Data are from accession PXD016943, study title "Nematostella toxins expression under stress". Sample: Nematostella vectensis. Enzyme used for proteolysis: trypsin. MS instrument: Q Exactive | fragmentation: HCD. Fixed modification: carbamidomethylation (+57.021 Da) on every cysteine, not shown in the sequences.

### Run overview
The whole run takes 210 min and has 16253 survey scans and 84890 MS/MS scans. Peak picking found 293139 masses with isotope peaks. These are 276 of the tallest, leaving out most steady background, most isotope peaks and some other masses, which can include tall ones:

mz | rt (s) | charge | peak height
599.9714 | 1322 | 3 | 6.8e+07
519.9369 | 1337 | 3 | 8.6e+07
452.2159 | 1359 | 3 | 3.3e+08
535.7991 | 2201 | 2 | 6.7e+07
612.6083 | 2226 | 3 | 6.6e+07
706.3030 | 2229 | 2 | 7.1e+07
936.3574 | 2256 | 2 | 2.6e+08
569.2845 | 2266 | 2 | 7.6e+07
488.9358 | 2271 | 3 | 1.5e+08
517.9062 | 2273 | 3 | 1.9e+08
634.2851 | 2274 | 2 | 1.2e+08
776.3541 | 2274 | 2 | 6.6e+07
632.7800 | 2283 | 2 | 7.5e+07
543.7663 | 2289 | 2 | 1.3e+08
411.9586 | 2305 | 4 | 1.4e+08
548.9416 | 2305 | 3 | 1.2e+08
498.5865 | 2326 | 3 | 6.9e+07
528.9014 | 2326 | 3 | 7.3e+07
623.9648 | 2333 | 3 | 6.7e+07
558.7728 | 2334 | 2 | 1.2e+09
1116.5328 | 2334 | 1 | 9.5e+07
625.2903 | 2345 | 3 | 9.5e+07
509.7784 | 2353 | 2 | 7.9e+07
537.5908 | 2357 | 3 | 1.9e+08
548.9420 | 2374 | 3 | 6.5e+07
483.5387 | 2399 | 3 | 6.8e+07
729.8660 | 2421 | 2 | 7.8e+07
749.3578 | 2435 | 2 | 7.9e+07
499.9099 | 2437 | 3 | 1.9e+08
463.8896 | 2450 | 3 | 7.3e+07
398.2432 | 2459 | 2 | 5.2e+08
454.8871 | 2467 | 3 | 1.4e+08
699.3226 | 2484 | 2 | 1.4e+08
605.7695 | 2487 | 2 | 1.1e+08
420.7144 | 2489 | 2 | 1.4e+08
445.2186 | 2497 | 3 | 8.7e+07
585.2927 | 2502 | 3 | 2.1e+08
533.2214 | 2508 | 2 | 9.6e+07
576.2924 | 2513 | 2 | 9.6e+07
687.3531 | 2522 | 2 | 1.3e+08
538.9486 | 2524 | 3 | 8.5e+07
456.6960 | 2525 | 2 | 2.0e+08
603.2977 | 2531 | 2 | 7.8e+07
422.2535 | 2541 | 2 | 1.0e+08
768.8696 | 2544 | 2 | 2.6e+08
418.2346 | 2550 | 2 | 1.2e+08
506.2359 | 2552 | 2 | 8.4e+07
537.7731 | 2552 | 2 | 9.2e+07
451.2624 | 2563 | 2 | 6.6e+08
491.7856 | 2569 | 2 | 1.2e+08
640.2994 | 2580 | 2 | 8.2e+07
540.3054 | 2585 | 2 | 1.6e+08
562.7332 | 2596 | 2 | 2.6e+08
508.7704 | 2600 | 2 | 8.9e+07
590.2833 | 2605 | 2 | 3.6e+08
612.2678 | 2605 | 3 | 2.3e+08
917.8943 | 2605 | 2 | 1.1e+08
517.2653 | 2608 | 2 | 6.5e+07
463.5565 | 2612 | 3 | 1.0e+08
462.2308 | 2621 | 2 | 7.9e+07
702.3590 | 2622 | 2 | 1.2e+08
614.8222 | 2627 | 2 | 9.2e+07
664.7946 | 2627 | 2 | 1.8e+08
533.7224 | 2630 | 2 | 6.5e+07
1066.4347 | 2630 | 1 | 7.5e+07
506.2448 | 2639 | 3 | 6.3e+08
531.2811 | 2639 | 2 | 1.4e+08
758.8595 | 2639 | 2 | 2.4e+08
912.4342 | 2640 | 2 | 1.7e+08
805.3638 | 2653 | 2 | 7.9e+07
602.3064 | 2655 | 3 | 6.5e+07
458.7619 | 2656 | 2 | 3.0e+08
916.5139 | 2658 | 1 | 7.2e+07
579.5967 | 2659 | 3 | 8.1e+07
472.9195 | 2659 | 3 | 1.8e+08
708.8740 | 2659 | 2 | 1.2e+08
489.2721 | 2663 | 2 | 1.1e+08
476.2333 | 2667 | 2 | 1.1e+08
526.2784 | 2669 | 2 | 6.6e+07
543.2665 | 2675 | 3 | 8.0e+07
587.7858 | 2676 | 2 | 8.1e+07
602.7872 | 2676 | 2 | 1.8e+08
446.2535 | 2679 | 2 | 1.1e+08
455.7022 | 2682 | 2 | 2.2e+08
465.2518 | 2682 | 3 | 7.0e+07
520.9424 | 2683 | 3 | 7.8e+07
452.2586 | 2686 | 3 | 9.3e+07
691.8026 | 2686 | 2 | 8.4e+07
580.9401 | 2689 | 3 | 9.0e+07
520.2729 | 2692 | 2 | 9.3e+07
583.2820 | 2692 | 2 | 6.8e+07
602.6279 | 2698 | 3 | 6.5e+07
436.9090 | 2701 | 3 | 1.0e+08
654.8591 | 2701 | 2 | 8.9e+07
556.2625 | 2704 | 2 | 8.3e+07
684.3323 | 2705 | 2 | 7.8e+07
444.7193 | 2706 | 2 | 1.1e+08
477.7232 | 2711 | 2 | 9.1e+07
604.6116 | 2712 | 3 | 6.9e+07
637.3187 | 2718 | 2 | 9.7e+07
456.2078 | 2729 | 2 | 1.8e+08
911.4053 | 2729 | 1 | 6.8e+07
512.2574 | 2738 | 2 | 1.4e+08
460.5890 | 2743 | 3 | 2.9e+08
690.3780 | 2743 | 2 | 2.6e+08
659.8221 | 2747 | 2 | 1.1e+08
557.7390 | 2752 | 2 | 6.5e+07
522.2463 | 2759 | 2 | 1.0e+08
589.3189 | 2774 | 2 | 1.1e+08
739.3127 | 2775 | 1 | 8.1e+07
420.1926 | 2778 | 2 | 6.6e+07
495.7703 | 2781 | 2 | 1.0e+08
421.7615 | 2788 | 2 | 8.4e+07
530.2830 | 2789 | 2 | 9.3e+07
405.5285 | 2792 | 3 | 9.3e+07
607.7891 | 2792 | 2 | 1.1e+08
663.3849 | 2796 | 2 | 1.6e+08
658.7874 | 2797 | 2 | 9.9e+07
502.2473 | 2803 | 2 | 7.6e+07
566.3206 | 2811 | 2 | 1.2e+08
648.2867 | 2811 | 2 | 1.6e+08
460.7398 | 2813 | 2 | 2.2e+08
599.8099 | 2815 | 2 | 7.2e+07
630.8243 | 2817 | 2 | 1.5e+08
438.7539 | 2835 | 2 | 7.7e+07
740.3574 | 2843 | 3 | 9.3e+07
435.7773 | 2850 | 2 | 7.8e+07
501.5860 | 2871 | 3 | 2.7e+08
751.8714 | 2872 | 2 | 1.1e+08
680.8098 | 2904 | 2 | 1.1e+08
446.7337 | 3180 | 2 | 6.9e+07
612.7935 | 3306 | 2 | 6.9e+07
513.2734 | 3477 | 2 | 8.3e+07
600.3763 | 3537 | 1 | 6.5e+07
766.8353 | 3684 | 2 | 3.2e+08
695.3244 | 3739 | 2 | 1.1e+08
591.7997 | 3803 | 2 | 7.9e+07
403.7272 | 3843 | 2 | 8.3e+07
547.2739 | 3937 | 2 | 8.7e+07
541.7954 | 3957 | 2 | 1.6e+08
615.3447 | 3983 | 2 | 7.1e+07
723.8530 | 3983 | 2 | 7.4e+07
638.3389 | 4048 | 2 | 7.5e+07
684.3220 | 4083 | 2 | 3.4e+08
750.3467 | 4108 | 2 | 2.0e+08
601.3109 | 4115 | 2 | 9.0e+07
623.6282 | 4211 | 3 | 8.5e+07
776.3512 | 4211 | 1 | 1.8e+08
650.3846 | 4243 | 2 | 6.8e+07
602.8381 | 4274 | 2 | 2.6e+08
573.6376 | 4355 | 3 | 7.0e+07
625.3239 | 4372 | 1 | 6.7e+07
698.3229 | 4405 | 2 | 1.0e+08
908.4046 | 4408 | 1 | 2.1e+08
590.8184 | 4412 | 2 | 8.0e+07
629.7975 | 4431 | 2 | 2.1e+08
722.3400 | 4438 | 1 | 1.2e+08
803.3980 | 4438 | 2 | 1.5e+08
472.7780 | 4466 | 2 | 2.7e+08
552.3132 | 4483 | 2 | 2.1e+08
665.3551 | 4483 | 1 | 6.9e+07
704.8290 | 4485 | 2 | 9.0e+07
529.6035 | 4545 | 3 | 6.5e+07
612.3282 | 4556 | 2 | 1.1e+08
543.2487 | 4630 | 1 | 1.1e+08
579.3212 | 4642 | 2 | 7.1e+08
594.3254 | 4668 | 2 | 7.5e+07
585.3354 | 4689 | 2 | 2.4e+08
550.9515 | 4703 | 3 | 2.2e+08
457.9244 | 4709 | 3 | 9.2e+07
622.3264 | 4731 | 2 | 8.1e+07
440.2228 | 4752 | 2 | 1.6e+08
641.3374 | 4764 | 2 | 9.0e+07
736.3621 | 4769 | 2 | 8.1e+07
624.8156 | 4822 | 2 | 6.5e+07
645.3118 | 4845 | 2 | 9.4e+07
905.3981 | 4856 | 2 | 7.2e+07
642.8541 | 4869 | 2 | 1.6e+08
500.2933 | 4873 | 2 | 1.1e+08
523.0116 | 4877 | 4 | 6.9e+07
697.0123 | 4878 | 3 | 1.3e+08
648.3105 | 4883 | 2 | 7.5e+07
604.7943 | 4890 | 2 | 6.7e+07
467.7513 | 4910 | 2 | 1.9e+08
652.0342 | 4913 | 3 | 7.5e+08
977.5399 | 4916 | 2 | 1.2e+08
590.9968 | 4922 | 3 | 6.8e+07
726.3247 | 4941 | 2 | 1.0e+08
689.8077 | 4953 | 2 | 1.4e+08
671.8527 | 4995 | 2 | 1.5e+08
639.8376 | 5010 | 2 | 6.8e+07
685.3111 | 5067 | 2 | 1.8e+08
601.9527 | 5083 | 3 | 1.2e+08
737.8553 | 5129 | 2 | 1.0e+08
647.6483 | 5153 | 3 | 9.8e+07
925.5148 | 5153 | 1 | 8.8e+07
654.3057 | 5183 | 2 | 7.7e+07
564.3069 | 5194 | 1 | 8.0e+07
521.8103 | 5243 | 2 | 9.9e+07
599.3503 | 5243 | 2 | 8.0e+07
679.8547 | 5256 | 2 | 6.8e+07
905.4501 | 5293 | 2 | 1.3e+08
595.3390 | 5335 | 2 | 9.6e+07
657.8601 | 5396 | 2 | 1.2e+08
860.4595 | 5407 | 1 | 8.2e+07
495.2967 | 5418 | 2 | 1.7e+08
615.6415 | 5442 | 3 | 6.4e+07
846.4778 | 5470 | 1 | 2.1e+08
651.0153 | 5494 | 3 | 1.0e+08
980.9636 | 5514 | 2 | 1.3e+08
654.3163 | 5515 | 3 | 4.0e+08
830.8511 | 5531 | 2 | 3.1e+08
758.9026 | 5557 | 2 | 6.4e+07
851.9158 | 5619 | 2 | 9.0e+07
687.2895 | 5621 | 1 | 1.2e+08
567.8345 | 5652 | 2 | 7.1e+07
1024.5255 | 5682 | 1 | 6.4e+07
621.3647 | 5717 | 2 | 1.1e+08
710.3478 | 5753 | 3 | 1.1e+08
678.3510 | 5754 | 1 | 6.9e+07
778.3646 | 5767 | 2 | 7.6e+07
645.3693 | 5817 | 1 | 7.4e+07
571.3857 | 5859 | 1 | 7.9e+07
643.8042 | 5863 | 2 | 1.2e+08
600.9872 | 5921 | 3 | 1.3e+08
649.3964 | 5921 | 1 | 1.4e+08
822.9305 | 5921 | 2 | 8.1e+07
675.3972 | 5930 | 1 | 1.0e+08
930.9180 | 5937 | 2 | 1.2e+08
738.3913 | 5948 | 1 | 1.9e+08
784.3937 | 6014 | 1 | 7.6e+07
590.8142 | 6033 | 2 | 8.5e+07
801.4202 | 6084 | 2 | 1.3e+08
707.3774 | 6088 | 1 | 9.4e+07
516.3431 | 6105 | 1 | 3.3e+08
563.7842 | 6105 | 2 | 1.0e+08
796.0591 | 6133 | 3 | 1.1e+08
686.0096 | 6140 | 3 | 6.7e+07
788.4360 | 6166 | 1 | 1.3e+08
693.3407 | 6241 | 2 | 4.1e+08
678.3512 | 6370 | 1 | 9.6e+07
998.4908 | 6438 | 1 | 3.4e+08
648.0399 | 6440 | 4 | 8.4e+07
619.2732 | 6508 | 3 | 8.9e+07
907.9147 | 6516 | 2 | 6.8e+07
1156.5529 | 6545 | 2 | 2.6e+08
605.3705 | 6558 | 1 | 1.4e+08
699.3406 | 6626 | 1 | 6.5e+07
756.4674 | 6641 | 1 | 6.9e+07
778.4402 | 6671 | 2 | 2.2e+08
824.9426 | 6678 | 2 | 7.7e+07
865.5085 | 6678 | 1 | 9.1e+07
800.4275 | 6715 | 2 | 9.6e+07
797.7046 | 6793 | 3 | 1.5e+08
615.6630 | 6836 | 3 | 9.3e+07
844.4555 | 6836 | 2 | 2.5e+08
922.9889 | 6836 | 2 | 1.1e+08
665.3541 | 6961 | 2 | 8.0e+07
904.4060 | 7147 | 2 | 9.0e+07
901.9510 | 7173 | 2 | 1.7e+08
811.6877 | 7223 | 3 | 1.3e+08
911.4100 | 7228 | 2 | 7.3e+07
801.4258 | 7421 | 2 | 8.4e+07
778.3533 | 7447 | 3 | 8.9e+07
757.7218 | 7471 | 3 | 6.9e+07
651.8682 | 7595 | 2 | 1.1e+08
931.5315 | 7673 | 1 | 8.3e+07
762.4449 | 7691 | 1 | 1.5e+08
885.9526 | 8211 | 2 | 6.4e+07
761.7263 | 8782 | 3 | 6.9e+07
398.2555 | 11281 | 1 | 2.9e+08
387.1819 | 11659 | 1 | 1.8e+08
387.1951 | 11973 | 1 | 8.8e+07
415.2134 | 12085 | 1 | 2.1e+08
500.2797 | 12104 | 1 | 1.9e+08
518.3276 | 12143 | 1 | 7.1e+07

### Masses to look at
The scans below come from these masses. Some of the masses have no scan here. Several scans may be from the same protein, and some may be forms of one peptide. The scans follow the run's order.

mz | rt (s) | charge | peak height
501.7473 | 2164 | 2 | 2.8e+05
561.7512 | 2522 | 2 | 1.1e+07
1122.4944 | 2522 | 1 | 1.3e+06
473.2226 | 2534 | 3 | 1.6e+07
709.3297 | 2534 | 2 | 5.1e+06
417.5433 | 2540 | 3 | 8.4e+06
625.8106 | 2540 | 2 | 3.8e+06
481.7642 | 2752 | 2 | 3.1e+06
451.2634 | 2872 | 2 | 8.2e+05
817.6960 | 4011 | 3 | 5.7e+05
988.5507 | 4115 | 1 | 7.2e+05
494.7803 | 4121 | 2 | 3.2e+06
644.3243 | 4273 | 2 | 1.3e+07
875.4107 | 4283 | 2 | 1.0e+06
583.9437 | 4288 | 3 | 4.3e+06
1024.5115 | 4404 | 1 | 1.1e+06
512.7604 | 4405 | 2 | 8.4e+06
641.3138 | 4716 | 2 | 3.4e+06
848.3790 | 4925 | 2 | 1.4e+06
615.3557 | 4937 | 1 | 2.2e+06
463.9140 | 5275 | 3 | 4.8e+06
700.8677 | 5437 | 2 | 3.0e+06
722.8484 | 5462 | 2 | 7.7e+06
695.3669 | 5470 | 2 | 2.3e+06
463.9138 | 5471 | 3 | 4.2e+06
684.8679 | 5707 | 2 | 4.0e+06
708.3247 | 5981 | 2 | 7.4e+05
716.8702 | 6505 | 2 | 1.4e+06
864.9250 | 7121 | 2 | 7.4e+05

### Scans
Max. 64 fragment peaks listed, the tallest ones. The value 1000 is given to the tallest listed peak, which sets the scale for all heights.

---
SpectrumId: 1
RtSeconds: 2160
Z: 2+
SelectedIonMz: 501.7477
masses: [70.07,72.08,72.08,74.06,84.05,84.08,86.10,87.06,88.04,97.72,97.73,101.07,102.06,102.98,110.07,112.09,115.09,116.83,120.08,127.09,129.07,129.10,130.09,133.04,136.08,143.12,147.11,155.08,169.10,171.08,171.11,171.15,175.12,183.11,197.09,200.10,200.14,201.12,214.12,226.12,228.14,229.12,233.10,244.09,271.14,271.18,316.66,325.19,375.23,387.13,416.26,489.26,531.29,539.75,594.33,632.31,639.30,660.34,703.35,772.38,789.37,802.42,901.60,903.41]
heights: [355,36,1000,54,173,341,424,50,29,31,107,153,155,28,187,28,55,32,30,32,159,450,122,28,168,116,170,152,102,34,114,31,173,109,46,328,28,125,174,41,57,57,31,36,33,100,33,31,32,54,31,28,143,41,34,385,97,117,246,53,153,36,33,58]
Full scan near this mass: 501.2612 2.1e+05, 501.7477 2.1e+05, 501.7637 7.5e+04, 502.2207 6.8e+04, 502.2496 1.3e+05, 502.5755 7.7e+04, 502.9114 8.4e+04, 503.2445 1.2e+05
Suggested sequence: VNEEDQLR
Chance of being right: 0.99
Alternatives: n/a
Matched peaks: 72.08 [immonium V], 84.05 [immonium E-H2O], 86.10 [immonium L/I], 87.06 [immonium N], 88.04 [immonium D], 101.07 [immonium Q], 102.06 [immonium E], 112.09 [immonium R-NH3], 175.12 [y1], 197.09 [b2-NH3], 214.12 [b2], 271.18 [y2-NH3], 416.26 [y3], 531.29 [y4], 660.34 [y5], 789.37 [y6], 903.41 [y7]

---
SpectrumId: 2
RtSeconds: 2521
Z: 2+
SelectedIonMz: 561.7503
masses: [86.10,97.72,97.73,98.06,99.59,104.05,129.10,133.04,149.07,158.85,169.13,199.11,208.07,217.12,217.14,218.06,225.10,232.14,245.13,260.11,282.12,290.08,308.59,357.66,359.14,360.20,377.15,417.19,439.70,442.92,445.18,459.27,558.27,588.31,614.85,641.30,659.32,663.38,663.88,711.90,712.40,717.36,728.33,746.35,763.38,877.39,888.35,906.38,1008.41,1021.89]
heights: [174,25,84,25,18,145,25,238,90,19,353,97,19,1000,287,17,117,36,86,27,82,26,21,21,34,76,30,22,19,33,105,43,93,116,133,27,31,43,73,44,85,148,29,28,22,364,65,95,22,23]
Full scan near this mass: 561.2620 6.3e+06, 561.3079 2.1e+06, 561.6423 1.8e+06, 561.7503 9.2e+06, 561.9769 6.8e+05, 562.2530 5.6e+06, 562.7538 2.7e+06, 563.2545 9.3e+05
Suggested sequence: SHGYLTSCPT
Chance of being right: 0.99
Alternatives: n/a
Matched peaks: 86.10 [immonium L/I], 133.04 [immonium C(cam)], 199.11 [y2-H2O], 217.12 [y2], 225.10 [b2], 282.12 [b3], 359.14 [y3-H2O], 377.15 [y3], 417.19 [a4], 445.18 [b4], 558.27 [b5], 641.30 [b6-H2O], 659.32 [b6], 746.35 [b7], 906.38 [b8]

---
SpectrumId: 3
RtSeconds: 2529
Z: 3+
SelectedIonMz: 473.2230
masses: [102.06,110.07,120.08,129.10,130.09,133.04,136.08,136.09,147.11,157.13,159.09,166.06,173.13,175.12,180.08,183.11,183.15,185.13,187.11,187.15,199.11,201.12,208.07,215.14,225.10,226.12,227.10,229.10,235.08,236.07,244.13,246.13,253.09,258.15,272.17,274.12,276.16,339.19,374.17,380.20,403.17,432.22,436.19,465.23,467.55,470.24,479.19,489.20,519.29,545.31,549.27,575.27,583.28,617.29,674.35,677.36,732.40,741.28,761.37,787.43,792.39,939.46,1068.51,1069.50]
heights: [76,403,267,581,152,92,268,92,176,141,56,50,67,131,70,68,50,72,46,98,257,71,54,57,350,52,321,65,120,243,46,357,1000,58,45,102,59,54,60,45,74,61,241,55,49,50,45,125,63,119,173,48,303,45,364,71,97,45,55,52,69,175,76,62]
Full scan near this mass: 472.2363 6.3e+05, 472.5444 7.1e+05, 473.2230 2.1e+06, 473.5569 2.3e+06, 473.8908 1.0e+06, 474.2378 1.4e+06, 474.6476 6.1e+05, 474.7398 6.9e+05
Suggested sequence: DHPEFDKICEK
Chance of being right: 0.99
Alternatives: n/a
Matched peaks: 102.06 [immonium E], 110.07 [immonium H], 120.08 [immonium F], 129.10 [y1-H2O], 130.09 [y1-NH3], 133.04 [immonium C(cam)], 147.11 [y1], 199.11 [internal PE-CO], 225.10 [a2], 227.10 [internal PE], 235.08 [b2-H2O], 244.13 [internal DK], 246.13 [internal IC-CO], 253.09 [b2], 258.15 [y2-H2O], 274.12 [internal IC], 276.16 [y2], 339.19 [y5(2+)], 374.17 [internal PEF], 403.17 [internal ICE], 436.19 [y3], 467.55 [precursor-NH3(3+)], 470.24 [y7(2+)], 479.19 [b4], 549.27 [y4], 583.28 [y9(2+)], 677.36 [y5], 741.28 [b6], 792.39 [y6], 939.46 [y7], 1068.51 [y8]

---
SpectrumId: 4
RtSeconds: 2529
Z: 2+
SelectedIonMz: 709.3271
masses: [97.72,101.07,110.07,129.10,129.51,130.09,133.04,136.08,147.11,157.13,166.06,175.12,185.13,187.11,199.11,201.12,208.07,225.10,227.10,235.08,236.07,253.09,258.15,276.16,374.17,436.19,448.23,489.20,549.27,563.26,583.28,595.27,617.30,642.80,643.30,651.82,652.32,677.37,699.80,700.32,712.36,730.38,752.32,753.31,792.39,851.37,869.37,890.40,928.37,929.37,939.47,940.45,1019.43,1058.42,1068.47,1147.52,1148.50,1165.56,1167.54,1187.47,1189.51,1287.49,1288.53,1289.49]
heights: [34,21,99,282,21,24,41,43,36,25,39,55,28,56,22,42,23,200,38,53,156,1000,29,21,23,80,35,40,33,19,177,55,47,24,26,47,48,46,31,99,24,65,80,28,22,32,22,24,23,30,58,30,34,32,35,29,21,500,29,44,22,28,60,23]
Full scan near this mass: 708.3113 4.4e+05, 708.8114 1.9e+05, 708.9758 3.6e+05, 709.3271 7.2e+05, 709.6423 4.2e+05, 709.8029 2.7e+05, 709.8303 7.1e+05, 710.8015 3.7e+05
Same neutral mass as scan 3, at another charge and at about the same time. Recurring here: scan 3's b2, y1, y2, y3, y4, y5, y7 and y9(2+).
Suggested sequence: DHPEFDKICEK
Chance of being right: 0.99
Alternatives: n/a
Matched peaks: 110.07 [immonium H], 129.10 [y1-H2O], 130.09 [y1-NH3], 133.04 [immonium C(cam)], 147.11 [y1], 199.11 [internal PE-CO], 225.10 [a2], 227.10 [internal PE], 235.08 [b2-H2O], 253.09 [b2], 258.15 [y2-H2O], 276.16 [y2], 374.17 [internal PEF], 436.19 [y3], 489.20 [internal PEFD], 549.27 [y4], 583.28 [y9(2+)], 617.30 [internal PEFDK], 643.30 [y10-NH3(2+)], 651.82 [y10(2+)], 652.32 [y10(2+) 13C], 677.37 [y5], 700.32 [precursor-H2O(2+)], 730.38 [internal PEFDKI], 851.37 [b7-H2O], 939.47 [y7], 1165.56 [y9]

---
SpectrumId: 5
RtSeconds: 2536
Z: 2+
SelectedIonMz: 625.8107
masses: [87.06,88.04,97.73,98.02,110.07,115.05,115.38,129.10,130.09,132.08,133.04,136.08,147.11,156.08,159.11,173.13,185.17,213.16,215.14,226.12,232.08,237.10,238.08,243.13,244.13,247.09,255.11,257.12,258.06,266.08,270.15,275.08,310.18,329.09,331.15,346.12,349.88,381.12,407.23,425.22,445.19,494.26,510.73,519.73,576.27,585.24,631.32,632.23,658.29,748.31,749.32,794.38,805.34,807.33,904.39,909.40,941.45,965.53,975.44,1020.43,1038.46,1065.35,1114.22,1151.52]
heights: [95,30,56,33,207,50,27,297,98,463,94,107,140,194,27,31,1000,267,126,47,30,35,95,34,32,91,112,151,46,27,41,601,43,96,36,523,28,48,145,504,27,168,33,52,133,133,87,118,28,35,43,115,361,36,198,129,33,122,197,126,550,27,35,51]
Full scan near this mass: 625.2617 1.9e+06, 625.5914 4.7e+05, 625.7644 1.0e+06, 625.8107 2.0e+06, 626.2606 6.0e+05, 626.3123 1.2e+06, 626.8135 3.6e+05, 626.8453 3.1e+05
Suggested sequence: VIEDYHSPYK
Chance of being right: 0.99
Alternatives: n/a
Matched peaks: 88.04 [immonium D], 110.07 [immonium H], 129.10 [y1-H2O], 130.09 [y1-NH3], 136.08 [immonium Y], 147.11 [y1], 185.17 [a2], 213.16 [b2], 310.18 [y2], 407.23 [y3], 494.26 [y4], 510.73 [y8-H2O(2+)], 519.73 [y8(2+)], 576.27 [y9(2+)], 631.32 [y5], 794.38 [y6], 909.40 [y7], 941.45 [b8], 1020.43 [y8-H2O], 1038.46 [y8], 1151.52 [y9]

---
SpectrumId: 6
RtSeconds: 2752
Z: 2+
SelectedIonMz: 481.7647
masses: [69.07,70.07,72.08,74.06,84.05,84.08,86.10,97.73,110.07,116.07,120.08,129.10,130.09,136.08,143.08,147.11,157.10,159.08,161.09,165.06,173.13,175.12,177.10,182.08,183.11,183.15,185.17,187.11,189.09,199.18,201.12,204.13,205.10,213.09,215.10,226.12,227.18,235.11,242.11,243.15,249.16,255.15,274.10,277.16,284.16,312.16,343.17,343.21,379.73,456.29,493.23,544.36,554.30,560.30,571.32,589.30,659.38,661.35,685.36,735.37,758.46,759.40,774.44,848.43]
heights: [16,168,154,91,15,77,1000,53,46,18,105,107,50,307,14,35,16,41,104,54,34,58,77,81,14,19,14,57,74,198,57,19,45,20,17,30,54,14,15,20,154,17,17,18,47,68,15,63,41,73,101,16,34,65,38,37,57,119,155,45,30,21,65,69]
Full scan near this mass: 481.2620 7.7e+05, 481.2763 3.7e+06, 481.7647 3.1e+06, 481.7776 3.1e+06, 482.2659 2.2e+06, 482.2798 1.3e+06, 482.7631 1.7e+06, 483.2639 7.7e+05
Suggested sequence: TSLTGDLAGK
Chance of being right: 0.80
Alternatives: another sequence or form (confidence 0.20)
Matched peaks: 74.06 [a1], 84.08 [immonium K-NH3], 86.10 [immonium L/I], 129.10 [y1-H2O], 130.09 [y1-NH3], 147.11 [y1], 161.09 [a2], 187.11 [y2-NH3], 189.09 [b2], 204.13 [y2], 274.10 [internal TGD], 284.16 [b3-H2O], 560.30 [y6], 661.35 [y7], 774.44 [y8]

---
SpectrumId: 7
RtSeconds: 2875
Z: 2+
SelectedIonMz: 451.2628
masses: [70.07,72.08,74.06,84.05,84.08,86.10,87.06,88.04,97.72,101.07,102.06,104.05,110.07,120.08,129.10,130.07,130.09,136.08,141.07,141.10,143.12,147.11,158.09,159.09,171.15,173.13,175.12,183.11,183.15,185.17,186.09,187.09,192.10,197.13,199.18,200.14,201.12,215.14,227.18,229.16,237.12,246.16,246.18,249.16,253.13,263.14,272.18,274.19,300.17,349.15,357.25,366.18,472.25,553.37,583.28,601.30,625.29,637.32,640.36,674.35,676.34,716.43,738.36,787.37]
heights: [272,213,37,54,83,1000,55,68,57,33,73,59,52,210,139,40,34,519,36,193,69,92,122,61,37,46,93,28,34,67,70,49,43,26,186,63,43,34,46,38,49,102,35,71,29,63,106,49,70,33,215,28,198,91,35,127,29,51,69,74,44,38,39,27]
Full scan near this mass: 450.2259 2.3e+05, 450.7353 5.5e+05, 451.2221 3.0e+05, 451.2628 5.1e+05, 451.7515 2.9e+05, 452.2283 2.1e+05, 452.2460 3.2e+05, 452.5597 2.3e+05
Suggested sequence: NAYPVPLK
Chance of being right: 0.90
Alternatives: n/a
Matched peaks: 70.07 [immonium P], 72.08 [immonium V], 84.08 [immonium K-NH3], 86.10 [immonium L/I], 87.06 [a1], 129.10 [y1-H2O], 130.09 [y1-NH3], 136.08 [immonium Y], 147.11 [y1], 158.09 [a2], 186.09 [b2], 197.13 [internal PV], 349.15 [b3], 357.25 [y3], 553.37 [y5], 716.43 [y6]

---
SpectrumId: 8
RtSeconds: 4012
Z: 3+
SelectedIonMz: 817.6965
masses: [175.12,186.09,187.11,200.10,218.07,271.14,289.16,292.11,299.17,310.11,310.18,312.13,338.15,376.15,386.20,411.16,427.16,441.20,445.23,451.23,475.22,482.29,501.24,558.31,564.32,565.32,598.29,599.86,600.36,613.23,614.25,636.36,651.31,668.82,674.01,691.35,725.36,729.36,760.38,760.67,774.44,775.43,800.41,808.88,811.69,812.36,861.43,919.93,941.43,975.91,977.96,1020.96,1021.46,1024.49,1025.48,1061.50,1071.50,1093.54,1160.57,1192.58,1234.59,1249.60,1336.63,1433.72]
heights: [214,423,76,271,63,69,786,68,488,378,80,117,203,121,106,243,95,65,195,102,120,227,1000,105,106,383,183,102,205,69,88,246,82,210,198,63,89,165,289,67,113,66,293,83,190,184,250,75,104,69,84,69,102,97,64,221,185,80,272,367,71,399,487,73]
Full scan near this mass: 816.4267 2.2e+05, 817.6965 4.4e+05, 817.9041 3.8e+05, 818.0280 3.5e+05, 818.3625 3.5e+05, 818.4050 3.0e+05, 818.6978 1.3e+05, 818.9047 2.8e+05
Suggested sequence: DGHTSDMNPDRVNAPDLDPDNR
Chance of being right: 0.90
Alternatives: n/a
Matched peaks: 175.12 [y1], 289.16 [y2], 292.11 [b3-H2O], 310.11 [b3], 411.16 [b4], 441.20 [internal PDLD], 501.24 [y4], 613.23 [b6], 691.35 [y12(2+)], 729.36 [y6], 811.69 [precursor-H2O(3+)], 919.93 [y16(2+)], 941.43 [y8], 975.91 [b18(2+)], 1020.96 [y18(2+)], 1021.46 [y18(2+) 13C], 1071.50 [y19(2+)]

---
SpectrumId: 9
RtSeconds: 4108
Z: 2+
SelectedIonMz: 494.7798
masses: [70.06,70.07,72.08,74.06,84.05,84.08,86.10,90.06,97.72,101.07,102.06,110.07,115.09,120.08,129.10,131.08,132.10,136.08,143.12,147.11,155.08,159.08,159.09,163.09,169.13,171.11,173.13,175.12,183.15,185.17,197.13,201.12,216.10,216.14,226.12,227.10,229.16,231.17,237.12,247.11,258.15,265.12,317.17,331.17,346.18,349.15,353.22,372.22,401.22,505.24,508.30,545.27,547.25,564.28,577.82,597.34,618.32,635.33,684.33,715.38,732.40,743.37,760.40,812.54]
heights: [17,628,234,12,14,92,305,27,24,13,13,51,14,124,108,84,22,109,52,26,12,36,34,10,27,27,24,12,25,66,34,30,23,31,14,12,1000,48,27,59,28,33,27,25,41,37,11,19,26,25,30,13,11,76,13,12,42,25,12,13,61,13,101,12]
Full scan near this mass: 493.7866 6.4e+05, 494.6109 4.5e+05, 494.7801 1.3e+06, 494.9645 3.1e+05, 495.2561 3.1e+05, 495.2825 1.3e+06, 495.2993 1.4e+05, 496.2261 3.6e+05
Suggested sequence: SKNAYPVPL
Chance of being right: 0.98
Alternatives: n/a
Matched peaks: 70.07 [immonium P], 72.08 [immonium V], 84.08 [immonium K-NH3], 86.10 [immonium L/I], 132.10 [y1], 136.08 [immonium Y], 169.13 [internal PV-CO], 197.13 [internal PV], 216.14 [b2], 229.16 [y2], 331.17 [b6(2+)], 349.15 [internal NAY], 401.22 [b4], 547.25 [b5-NH3], 564.28 [b5], 732.40 [a7], 743.37 [b7-NH3], 760.40 [b7]

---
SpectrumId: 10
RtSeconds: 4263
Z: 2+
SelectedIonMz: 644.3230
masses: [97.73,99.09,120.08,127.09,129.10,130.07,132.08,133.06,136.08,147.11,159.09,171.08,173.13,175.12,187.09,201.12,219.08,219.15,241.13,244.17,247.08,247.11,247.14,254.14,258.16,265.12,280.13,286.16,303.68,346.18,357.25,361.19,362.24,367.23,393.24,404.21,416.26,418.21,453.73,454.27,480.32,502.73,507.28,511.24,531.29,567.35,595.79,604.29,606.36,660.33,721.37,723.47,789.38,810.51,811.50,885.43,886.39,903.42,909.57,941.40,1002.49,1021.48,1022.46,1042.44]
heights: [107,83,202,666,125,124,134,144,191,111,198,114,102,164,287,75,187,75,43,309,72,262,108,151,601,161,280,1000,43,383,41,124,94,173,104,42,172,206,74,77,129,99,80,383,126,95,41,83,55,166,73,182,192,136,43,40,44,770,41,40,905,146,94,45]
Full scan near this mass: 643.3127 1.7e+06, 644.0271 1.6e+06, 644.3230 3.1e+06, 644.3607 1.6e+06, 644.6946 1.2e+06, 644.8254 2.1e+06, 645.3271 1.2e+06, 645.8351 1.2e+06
Relative to scan 1, this peptide measures about 285.15 Da heavier. Shared peaks include that scan's y1, y3, y4, y5, y6 and y7.
Suggested sequence: VWVNEEDQLR
Chance of being right: 0.99
Alternatives: n/a
Matched peaks: 159.09 [immonium W], 175.12 [y1], 258.16 [a2], 286.16 [b2], 416.26 [y3], 531.29 [y4], 660.33 [y5], 789.38 [y6], 886.39 [y7-NH3], 903.42 [y7], 1002.49 [y8]

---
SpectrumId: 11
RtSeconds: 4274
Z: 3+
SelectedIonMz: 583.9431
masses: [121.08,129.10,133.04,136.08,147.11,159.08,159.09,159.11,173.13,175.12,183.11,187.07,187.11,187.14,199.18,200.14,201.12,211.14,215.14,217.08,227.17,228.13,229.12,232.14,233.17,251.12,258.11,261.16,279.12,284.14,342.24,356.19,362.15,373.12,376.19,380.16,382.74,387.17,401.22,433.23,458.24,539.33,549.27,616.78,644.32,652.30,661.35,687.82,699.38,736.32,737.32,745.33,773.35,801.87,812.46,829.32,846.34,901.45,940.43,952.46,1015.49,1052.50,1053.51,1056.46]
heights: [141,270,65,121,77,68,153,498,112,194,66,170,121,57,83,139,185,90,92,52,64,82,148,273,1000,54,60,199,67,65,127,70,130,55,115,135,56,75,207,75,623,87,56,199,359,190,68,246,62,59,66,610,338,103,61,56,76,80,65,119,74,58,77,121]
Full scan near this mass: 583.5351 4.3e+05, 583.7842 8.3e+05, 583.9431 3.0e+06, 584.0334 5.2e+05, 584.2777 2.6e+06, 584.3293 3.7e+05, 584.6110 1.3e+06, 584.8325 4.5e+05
Suggested sequence: FLDAAGCNKEWPEGR
Chance of being right: 0.99
Alternatives: n/a
Matched peaks: 133.04 [immonium C(cam)], 159.08 [internal DA-CO], 159.09 [immonium W], 175.12 [y1], 187.07 [internal DA], 201.12 [internal LD-CO], 229.12 [internal LD], 232.14 [y2], 233.17 [a2], 258.11 [internal DAA], 261.16 [b2], 284.14 [internal WP], 376.19 [b3], 458.24 [y4], 616.78 [y10(2+)], 644.32 [y5], 652.30 [y11(2+)], 687.82 [y12(2+)], 736.32 [y13-H2O(2+)], 745.33 [y13(2+)], 801.87 [y14(2+)], 901.45 [y7], 1015.49 [y8]

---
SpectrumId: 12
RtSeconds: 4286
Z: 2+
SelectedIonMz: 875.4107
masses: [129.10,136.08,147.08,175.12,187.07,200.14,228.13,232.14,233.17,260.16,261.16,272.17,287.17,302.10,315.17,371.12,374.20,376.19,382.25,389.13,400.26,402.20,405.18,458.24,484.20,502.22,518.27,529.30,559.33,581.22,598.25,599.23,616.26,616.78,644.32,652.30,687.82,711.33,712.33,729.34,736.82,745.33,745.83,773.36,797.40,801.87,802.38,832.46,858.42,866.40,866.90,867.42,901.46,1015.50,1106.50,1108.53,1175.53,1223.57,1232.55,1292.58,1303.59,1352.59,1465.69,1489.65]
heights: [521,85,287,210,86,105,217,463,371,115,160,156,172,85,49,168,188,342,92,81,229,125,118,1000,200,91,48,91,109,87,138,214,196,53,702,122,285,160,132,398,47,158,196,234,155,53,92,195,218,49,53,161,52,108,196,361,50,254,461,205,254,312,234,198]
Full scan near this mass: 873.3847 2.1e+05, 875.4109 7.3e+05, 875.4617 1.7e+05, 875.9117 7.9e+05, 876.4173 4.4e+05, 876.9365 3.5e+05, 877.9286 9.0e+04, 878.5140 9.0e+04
The same neutral mass as scan 11, in a different charge state and at about the same time. Shared peaks include scan 11's y5, y7, y8, y10(2+), y11(2+), y12(2+), y13(2+) and y14(2+).
Suggested sequence: FLDAAGCNKEWPEGR
Chance of being right: 0.99
Alternatives: n/a
Matched peaks: 175.12 [y1], 187.07 [internal DA], 232.14 [y2], 233.17 [a2], 261.16 [b2], 376.19 [b3], 458.24 [y4], 518.27 [b5], 616.78 [y10(2+)], 644.32 [y5], 652.30 [y11(2+)], 687.82 [y12(2+)], 736.82 [y13-NH3(2+)], 745.33 [y13(2+)], 745.83 [y13(2+) 13C], 773.36 [y6], 801.87 [y14(2+)], 866.40 [precursor-H2O(2+)], 866.90 [precursor-NH3(2+)], 901.46 [y7], 1015.50 [y8], 1106.50 [b10], 1175.53 [y9], 1232.55 [y10], 1292.58 [b11], 1303.59 [y11], 1489.65 [y13]

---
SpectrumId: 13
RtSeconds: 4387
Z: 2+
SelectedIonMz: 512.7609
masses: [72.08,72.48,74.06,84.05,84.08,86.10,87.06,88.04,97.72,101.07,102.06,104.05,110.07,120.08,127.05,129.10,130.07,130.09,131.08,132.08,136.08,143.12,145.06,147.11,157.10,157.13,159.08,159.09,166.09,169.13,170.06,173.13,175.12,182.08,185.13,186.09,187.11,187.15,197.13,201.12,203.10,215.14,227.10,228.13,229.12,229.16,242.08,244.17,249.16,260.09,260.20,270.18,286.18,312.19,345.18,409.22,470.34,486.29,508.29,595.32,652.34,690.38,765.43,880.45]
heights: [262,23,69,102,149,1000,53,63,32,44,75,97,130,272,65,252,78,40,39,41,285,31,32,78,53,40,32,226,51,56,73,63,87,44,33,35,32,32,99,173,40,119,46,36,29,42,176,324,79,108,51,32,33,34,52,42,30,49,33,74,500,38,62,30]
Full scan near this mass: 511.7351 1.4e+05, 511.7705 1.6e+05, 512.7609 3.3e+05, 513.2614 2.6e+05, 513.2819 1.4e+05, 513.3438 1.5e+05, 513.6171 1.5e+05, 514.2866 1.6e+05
Suggested sequence: GSDIGSVFSR
Chance of being right: 0.99
Alternatives: n/a
Matched peaks: 72.08 [immonium V], 86.10 [immonium L/I], 88.04 [immonium D], 120.08 [immonium F], 127.05 [b2-H2O], 145.06 [b2], 175.12 [y1], 187.11 [internal SV], 201.12 [internal DI-CO], 229.12 [internal DI], 242.08 [b3-H2O], 260.09 [b3], 409.22 [y3], 508.29 [y4], 595.32 [y5], 652.34 [y6], 765.43 [y7], 880.45 [y8]

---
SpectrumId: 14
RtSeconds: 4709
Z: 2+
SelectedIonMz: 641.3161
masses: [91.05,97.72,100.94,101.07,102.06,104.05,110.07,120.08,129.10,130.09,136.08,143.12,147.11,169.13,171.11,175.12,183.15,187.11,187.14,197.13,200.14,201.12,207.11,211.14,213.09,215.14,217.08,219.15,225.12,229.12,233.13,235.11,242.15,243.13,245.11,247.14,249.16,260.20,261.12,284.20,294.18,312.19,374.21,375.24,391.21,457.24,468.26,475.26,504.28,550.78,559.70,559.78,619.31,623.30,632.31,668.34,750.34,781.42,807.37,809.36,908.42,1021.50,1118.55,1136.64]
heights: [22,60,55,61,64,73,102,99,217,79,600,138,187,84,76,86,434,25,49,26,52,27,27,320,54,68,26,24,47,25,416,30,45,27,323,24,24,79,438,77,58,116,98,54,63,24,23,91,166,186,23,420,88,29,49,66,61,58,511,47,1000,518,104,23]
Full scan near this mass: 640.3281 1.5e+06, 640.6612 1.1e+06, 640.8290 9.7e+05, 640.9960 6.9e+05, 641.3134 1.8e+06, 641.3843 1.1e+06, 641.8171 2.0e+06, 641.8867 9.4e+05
Suggested sequence: YPLTGMDEVTR
Chance of being right: 0.99
Alternatives: n/a
Matched peaks: 102.06 [immonium E], 104.05 [immonium M], 136.08 [immonium Y], 175.12 [y1], 183.15 [internal PL-CO], 187.14 [internal LT-CO], 197.13 [internal LT-H2O], 201.12 [internal VT], 211.14 [internal PL], 215.14 [internal LT], 229.12 [internal EV], 233.13 [a2], 261.12 [b2], 294.18 [internal PLT-H2O], 312.19 [internal PLT], 374.21 [b3], 375.24 [y3], 457.24 [b4-H2O], 475.26 [b4], 504.28 [y4], 550.78 [y10-H2O(2+)], 559.78 [y10(2+)], 619.31 [y5], 632.31 [precursor-H2O(2+)], 750.34 [y6], 807.37 [y7], 908.42 [y8], 1021.50 [y9], 1118.55 [y10]

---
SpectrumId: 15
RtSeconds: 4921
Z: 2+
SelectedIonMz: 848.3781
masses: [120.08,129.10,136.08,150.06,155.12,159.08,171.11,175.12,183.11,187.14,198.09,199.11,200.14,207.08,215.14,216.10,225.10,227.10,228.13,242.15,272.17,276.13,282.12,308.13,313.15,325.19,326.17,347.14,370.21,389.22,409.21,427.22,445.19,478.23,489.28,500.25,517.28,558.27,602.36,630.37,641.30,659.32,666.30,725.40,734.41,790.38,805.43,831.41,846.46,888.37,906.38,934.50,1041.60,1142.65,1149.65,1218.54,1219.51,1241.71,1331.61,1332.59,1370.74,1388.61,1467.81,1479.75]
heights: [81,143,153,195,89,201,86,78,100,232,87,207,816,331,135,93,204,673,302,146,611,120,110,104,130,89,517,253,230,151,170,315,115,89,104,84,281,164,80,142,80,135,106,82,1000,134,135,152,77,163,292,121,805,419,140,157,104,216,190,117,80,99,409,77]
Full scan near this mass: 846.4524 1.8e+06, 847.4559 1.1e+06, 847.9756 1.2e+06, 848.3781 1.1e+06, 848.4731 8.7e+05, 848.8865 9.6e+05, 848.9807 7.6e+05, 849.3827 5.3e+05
Relative to scan 2, the neutral mass is about 573.26 Da heavier. Shared peaks include that scan's b2, b3, b4, b5, b6 and b8. Moved by the same mass: scan 2's y2 to 790.38 (y8 here).
Suggested sequence: SHGYLTSCPTNLGTGM
Chance of being right: 0.99
Alternatives: n/a
Matched peaks: 136.08 [immonium Y], 150.06 [y1], 198.09 [internal GTG-H2O], 207.08 [y2], 216.10 [internal GTG], 225.10 [b2], 282.12 [b3], 308.13 [y3], 313.15 [internal PTN], 347.14 [y4-H2O], 445.19 [b4], 478.23 [y5], 558.27 [b5], 641.30 [b6-H2O], 659.32 [b6], 666.30 [b12(2+)], 790.38 [y8], 888.37 [b8-H2O], 906.38 [b8], 1218.54 [b11], 1331.61 [b12], 1388.61 [b13]

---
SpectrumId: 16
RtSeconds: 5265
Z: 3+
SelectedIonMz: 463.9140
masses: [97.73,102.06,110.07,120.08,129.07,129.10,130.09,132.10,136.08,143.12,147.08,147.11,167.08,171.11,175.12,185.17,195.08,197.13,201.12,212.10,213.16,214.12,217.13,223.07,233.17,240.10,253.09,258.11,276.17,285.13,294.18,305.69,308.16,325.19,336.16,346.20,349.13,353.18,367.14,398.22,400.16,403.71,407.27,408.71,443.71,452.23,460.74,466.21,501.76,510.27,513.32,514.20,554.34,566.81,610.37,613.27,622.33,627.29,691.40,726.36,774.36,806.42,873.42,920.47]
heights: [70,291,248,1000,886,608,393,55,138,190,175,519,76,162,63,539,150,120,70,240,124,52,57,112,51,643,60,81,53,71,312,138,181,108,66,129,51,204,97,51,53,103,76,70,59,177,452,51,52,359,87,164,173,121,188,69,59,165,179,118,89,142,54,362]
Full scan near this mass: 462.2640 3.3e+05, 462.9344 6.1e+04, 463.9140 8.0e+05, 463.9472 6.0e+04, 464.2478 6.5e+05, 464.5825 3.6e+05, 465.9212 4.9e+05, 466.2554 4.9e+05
Suggested sequence: EQLVNDHFLFK
Chance of being right: 0.99
Alternatives: n/a
Matched peaks: 102.06 [a1], 110.07 [immonium H], 120.08 [immonium F], 129.10 [y1-H2O], 130.09 [y1-NH3], 147.11 [y1], 185.17 [internal LV-CO], 213.16 [internal LV], 214.12 [internal VN], 240.10 [b2-H2O], 253.09 [internal DH], 258.11 [b2], 276.17 [y2-H2O], 285.13 [internal HF], 294.18 [y2], 346.20 [y5(2+)], 353.18 [b3-H2O], 367.14 [internal NDH], 398.22 [internal HFL], 400.16 [internal DHF], 403.71 [y6(2+)], 452.23 [y7-NH3(2+)], 460.74 [y7(2+)], 501.76 [y8-NH3(2+)], 510.27 [y8(2+)], 514.20 [internal NDHF], 554.34 [y4], 566.81 [y9(2+)], 622.33 [y10-NH3(2+)], 691.40 [y5], 806.42 [y6], 920.47 [y7]

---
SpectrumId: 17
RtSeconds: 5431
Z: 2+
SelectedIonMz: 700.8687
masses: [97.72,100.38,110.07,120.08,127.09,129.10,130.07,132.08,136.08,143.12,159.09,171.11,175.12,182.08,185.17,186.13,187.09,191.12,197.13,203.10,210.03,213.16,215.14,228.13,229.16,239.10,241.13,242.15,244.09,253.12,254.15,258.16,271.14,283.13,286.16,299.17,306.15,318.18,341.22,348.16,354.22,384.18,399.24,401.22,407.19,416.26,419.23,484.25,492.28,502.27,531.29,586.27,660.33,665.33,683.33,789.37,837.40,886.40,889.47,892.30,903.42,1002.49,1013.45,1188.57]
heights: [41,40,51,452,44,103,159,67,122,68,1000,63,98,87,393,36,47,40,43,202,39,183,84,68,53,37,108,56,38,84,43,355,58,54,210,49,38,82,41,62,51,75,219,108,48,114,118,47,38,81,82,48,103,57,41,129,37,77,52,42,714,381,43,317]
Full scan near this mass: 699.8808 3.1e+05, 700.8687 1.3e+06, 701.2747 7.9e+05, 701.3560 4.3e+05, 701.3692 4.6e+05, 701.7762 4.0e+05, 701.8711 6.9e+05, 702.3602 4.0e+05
Compared with scan 10, this peptide measures about 113.09 Da heavier. Recurring here: scan 10's y1, y3, y4, y5, y6, y7 and y8. Moved by the same mass: scan 10's b2 to 399.24 (b3 here).
Suggested sequence: LVWVNEEDQLR
Chance of being right: 0.99
Alternatives: n/a
Matched peaks: 159.09 [immonium W], 175.12 [y1], 185.17 [a2], 213.16 [b2], 242.15 [internal QL], 244.09 [internal NE], 258.16 [internal VW-CO], 286.16 [internal VW], 399.24 [b3], 416.26 [y3], 531.29 [y4], 586.27 [y9-NH3(2+)], 660.33 [y5], 789.37 [y6], 886.40 [y7-NH3], 903.42 [y7], 1002.49 [y8], 1188.57 [y9]

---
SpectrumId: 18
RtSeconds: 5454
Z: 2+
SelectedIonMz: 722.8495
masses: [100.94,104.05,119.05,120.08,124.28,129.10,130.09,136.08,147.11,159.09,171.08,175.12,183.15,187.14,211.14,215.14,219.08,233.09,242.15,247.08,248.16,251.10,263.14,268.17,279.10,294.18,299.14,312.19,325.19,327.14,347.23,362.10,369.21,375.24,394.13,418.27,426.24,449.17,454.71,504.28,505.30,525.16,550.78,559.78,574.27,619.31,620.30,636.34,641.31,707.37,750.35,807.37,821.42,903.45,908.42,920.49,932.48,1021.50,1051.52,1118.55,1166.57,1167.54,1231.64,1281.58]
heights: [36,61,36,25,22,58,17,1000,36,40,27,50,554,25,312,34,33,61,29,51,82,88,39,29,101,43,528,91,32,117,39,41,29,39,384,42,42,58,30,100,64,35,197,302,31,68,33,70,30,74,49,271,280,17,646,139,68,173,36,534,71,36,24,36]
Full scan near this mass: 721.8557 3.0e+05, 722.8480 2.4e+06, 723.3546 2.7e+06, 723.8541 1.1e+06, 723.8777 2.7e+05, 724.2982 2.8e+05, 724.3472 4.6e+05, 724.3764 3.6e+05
Compared with scan 14, the neutral mass is about 163.07 Da heavier. Recurring here: that scan's y4, y5, y6, y7, y8, y9, y10 and y10(2+).
Suggested sequence: YYPLTGMDEVTR
Chance of being right: 0.99
Alternatives: n/a
Matched peaks: 104.05 [immonium M], 136.08 [immonium Y], 175.12 [y1], 183.15 [internal PL-CO], 187.14 [internal LT-CO], 211.14 [internal PL], 215.14 [internal LT], 219.08 [internal MD-CO], 247.08 [internal MD], 294.18 [internal PLT-H2O], 299.14 [a2], 312.19 [internal PLT], 327.14 [b2], 369.21 [internal PLTG], 375.24 [y3], 454.71 [y8(2+)], 504.28 [y4], 550.78 [y10-H2O(2+)], 559.78 [y10(2+)], 619.31 [y5], 641.31 [y11(2+)], 750.35 [y6], 807.37 [y7], 908.42 [y8], 1021.50 [y9], 1118.55 [y10]
Probably mixed in: YDDMVNAMSAVTK (2+), giving 147.11 [y1], 248.16 [y2], 279.10 [b2], 347.23 [y3], 394.13 [b3], 418.27 [y4], 505.30 [y5], 525.16 [b4], 636.34 [y6], 707.37 [y7], 821.42 [y8], 920.49 [y9]

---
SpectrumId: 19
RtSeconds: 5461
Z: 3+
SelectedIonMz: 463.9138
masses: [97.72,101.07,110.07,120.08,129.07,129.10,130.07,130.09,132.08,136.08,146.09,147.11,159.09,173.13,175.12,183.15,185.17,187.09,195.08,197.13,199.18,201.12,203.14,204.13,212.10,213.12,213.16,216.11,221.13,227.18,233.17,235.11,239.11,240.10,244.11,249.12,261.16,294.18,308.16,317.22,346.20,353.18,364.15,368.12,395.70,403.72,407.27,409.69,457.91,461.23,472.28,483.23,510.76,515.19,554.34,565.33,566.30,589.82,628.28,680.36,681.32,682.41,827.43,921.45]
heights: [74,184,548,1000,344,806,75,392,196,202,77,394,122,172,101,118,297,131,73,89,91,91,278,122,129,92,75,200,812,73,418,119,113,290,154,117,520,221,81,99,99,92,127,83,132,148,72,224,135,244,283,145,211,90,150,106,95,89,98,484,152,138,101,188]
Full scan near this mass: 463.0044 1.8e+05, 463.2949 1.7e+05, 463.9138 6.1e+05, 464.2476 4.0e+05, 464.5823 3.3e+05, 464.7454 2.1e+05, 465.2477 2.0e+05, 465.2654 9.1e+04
Suggested sequence: QQLVDDHFLFK
Chance of being right: 0.99
Alternatives: n/a
Matched peaks: 101.07 [a1], 110.07 [immonium H], 120.08 [immonium F], 129.10 [y1-H2O], 130.09 [y1-NH3], 147.11 [y1], 204.13 [y3(2+)], 239.11 [b2-H2O], 240.10 [b2-NH3], 294.18 [y2], 346.20 [y5(2+)], 353.18 [b3-NH3], 368.12 [internal DDH], 403.72 [y6(2+)], 409.69 [b7-H2O(2+)], 457.91 [precursor-H2O(3+)], 461.23 [y7(2+)], 483.23 [b8-H2O(2+)], 510.76 [y8(2+)], 515.19 [internal DDHF], 554.34 [y4], 566.30 [b5-H2O], 681.32 [b6-H2O], 921.45 [y7]

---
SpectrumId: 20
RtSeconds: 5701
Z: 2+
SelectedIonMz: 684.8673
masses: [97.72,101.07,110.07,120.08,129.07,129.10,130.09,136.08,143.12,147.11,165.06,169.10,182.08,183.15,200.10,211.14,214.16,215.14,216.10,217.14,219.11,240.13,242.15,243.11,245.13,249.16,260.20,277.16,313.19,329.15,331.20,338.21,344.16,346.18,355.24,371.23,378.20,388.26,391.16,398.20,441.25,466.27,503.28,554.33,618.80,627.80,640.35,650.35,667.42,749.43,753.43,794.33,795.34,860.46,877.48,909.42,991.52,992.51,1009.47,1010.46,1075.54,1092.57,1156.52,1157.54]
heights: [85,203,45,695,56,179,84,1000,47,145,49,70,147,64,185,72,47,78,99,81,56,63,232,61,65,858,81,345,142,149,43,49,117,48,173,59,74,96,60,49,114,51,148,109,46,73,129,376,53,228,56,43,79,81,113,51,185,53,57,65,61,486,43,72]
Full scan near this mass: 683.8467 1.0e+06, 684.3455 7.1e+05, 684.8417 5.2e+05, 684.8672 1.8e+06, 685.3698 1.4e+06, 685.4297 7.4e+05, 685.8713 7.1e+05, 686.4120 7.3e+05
Suggested sequence: YLTNQVFDQLK
Chance of being right: 0.99
Alternatives: n/a
Matched peaks: 101.07 [immonium Q], 120.08 [immonium F], 129.10 [y1-H2O], 130.09 [y1-NH3], 136.08 [immonium Y], 147.11 [y1], 214.16 [internal QL-CO], 215.14 [internal LT], 216.10 [internal TN], 242.15 [internal QL], 243.11 [internal NQ], 249.16 [a2], 260.20 [y2], 277.16 [b2], 344.16 [internal TNQ], 371.23 [y3-NH3], 378.20 [b3], 388.26 [y3], 391.16 [internal FDQ], 503.28 [y4], 650.35 [y5], 749.43 [y6], 860.46 [y7-NH3], 877.48 [y7], 991.52 [y8], 1075.54 [y9-NH3], 1092.57 [y9]

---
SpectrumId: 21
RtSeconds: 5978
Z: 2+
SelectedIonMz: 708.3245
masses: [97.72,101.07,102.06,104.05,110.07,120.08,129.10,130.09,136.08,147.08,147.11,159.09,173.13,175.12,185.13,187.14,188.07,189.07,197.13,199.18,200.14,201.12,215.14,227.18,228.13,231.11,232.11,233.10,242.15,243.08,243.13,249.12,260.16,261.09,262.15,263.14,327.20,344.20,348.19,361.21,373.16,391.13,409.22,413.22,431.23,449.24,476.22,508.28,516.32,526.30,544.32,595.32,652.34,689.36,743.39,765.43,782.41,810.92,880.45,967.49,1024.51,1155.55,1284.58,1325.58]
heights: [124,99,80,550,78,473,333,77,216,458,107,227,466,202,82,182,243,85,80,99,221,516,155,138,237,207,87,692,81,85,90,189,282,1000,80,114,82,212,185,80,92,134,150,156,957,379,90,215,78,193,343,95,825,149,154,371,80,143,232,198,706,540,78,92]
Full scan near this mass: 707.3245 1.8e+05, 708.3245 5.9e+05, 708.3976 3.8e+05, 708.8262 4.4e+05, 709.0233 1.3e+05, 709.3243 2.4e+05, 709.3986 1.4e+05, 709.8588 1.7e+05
Compared with scan 13, this peptide measures about 391.13 Da heavier. Recurring here: that scan's y1, y3, y5, y6, y7 and y8.
Suggested sequence: MEMGSDIGSVFSR
Chance of being right: 0.99
Alternatives: n/a
Matched peaks: 102.06 [immonium E], 104.05 [immonium M], 120.08 [immonium F], 175.12 [y1], 189.07 [internal MG], 233.10 [a2], 243.08 [b2-H2O], 261.09 [b2], 262.15 [y2], 391.13 [internal MGSD], 409.22 [y3], 595.32 [y5], 652.34 [y6], 765.43 [y7], 880.45 [y8], 967.49 [y9], 1024.51 [y10], 1155.55 [y11]

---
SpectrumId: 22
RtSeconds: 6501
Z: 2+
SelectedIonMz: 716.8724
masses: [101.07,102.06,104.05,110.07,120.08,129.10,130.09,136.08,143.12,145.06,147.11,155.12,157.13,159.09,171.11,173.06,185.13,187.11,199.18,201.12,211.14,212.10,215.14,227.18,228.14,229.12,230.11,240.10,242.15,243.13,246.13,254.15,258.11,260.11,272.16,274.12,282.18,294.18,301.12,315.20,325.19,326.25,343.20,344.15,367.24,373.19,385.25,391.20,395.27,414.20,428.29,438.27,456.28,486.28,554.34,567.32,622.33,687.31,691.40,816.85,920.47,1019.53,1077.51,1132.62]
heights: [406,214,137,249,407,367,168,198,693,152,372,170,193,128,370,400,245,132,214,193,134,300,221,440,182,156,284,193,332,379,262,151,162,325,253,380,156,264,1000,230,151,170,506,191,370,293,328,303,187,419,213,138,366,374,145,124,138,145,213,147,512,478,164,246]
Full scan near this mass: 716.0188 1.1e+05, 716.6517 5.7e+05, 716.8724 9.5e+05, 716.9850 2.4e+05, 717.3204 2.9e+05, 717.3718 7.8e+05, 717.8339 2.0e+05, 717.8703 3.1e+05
Compared with scan 16, this peptide measures about 43.01 Da heavier. Recurring here: scan 16's y1, y2, y4, y5 and y7. Moved by the same mass: that scan's b2 to 301.12.
Suggested sequence: (carb)-EQLVNDHFLFK
Chance of being right: 0.90
Alternatives: n/a
Matched peaks: 101.07 [immonium Q], 102.06 [immonium E], 110.07 [immonium H], 120.08 [immonium F], 129.10 [y1-H2O], 130.09 [y1-NH3], 145.06 [a1], 147.11 [y1], 173.06 [b1], 294.18 [y2], 301.12 [b2], 414.20 [b3], 554.34 [y4], 622.33 [y10-NH3(2+)], 691.40 [y5], 920.47 [y7], 1019.53 [y8], 1132.62 [y9]

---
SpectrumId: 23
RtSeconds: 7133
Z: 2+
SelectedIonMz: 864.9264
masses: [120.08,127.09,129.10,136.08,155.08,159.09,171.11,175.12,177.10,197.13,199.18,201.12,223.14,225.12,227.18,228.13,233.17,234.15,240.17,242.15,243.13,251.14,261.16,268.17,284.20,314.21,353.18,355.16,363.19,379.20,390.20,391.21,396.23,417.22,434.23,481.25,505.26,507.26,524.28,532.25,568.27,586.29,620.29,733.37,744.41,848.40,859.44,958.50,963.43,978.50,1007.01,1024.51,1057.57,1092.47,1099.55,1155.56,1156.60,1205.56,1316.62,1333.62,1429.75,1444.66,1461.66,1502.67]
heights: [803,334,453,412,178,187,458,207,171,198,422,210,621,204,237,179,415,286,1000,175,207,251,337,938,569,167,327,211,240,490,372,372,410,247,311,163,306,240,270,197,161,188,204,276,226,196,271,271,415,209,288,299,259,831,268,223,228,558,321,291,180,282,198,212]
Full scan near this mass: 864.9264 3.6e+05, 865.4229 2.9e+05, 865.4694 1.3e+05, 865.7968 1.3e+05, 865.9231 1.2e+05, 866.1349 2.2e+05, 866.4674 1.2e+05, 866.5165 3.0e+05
Relative to scan 21, the neutral mass is about 313.20 Da heavier. The peaks in common include that scan's y1, y10 and y11.
Suggested sequence: IISMEMGSDIGSVFSR
Chance of being right: 0.90
Alternatives: n/a
Matched peaks: 120.08 [immonium F], 175.12 [y1], 199.18 [a2], 227.18 [b2], 314.21 [b3], 1024.51 [y10], 1155.56 [y11], 1502.67 [y14]
Probably mixed in: VALINAGPDEGKLCVVVDLVDQNR (3+), giving 171.11 [b2], 284.20 [b3], 417.22 [y3], 532.25 [y4], 744.41 [y6], 958.50 [y8], 1057.57 [y9], 1429.75 [y12]

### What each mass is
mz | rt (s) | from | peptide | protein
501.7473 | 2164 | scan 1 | VNEEDQLR | Two-domain arginine kinase (I0FXI7)
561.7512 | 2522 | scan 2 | SHGYLTSCPT | Two-domain arginine kinase (I0FXI7)
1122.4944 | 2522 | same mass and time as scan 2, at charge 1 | SHGYLTSCPT | Two-domain arginine kinase (I0FXI7)
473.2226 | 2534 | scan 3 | DHPEFDKICEK | Two-domain arginine kinase (I0FXI7)
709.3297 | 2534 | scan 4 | DHPEFDKICEK | Two-domain arginine kinase (I0FXI7)
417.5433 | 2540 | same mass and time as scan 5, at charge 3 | VIEDYHSPYK | Two-domain arginine kinase (I0FXI7)
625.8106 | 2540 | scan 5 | VIEDYHSPYK | Two-domain arginine kinase (I0FXI7)
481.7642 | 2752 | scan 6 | TSLTGDLAGK (uncertain) | Two-domain arginine kinase (I0FXI7), if the peptide is right
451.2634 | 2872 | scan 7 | NAYPVPLK | Two-domain arginine kinase (I0FXI7)
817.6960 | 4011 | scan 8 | DGHTSDMNPDRVNAPDLDPDNR | Two-domain arginine kinase (I0FXI7)
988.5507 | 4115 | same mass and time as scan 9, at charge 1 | SKNAYPVPL | Two-domain arginine kinase (I0FXI7)
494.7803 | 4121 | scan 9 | SKNAYPVPL | Two-domain arginine kinase (I0FXI7)
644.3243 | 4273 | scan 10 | VWVNEEDQLR | Two-domain arginine kinase (I0FXI7)
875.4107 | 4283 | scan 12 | FLDAAGCNKEWPEGR | Two-domain arginine kinase (I0FXI7)
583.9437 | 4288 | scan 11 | FLDAAGCNKEWPEGR | Two-domain arginine kinase (I0FXI7)
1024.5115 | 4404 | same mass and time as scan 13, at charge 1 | GSDIGSVFSR | Two-domain arginine kinase (I0FXI7)
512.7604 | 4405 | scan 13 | GSDIGSVFSR | Two-domain arginine kinase (I0FXI7)
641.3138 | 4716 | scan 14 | YPLTGMDEVTR | Two-domain arginine kinase (I0FXI7)
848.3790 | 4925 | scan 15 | SHGYLTSCPTNLGTGM | Two-domain arginine kinase (I0FXI7)
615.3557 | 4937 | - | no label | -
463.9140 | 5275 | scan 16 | EQLVNDHFLFK | Two-domain arginine kinase (I0FXI7)
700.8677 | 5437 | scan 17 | LVWVNEEDQLR | Two-domain arginine kinase (I0FXI7)
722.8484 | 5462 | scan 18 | YYPLTGMDEVTR | Two-domain arginine kinase (I0FXI7)
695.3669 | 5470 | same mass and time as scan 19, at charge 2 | QQLVDDHFLFK | a variant or close relative of Two-domain arginine kinase (I0FXI7)
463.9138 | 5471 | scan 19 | QQLVDDHFLFK | a variant or close relative of Two-domain arginine kinase (I0FXI7)
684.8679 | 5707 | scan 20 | YLTNQVFDQLK | Two-domain arginine kinase (I0FXI7)
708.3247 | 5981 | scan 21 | MEMGSDIGSVFSR | Two-domain arginine kinase (I0FXI7)
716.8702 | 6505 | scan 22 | (carb)-EQLVNDHFLFK | Two-domain arginine kinase (I0FXI7)
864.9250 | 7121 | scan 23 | IISMEMGSDIGSVFSR | Two-domain arginine kinase (I0FXI7)

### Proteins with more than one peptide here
- Scans 1, 2, 3, 4, 5, 7, 8, 9, 10, 11, 12, 13, 14, 15, 16, 17, 18, 19, 20, 21, 22 and 23: 19 peptides of Two-domain arginine kinase (I0FXI7) or of its close relatives. Scan 6 may belong here too.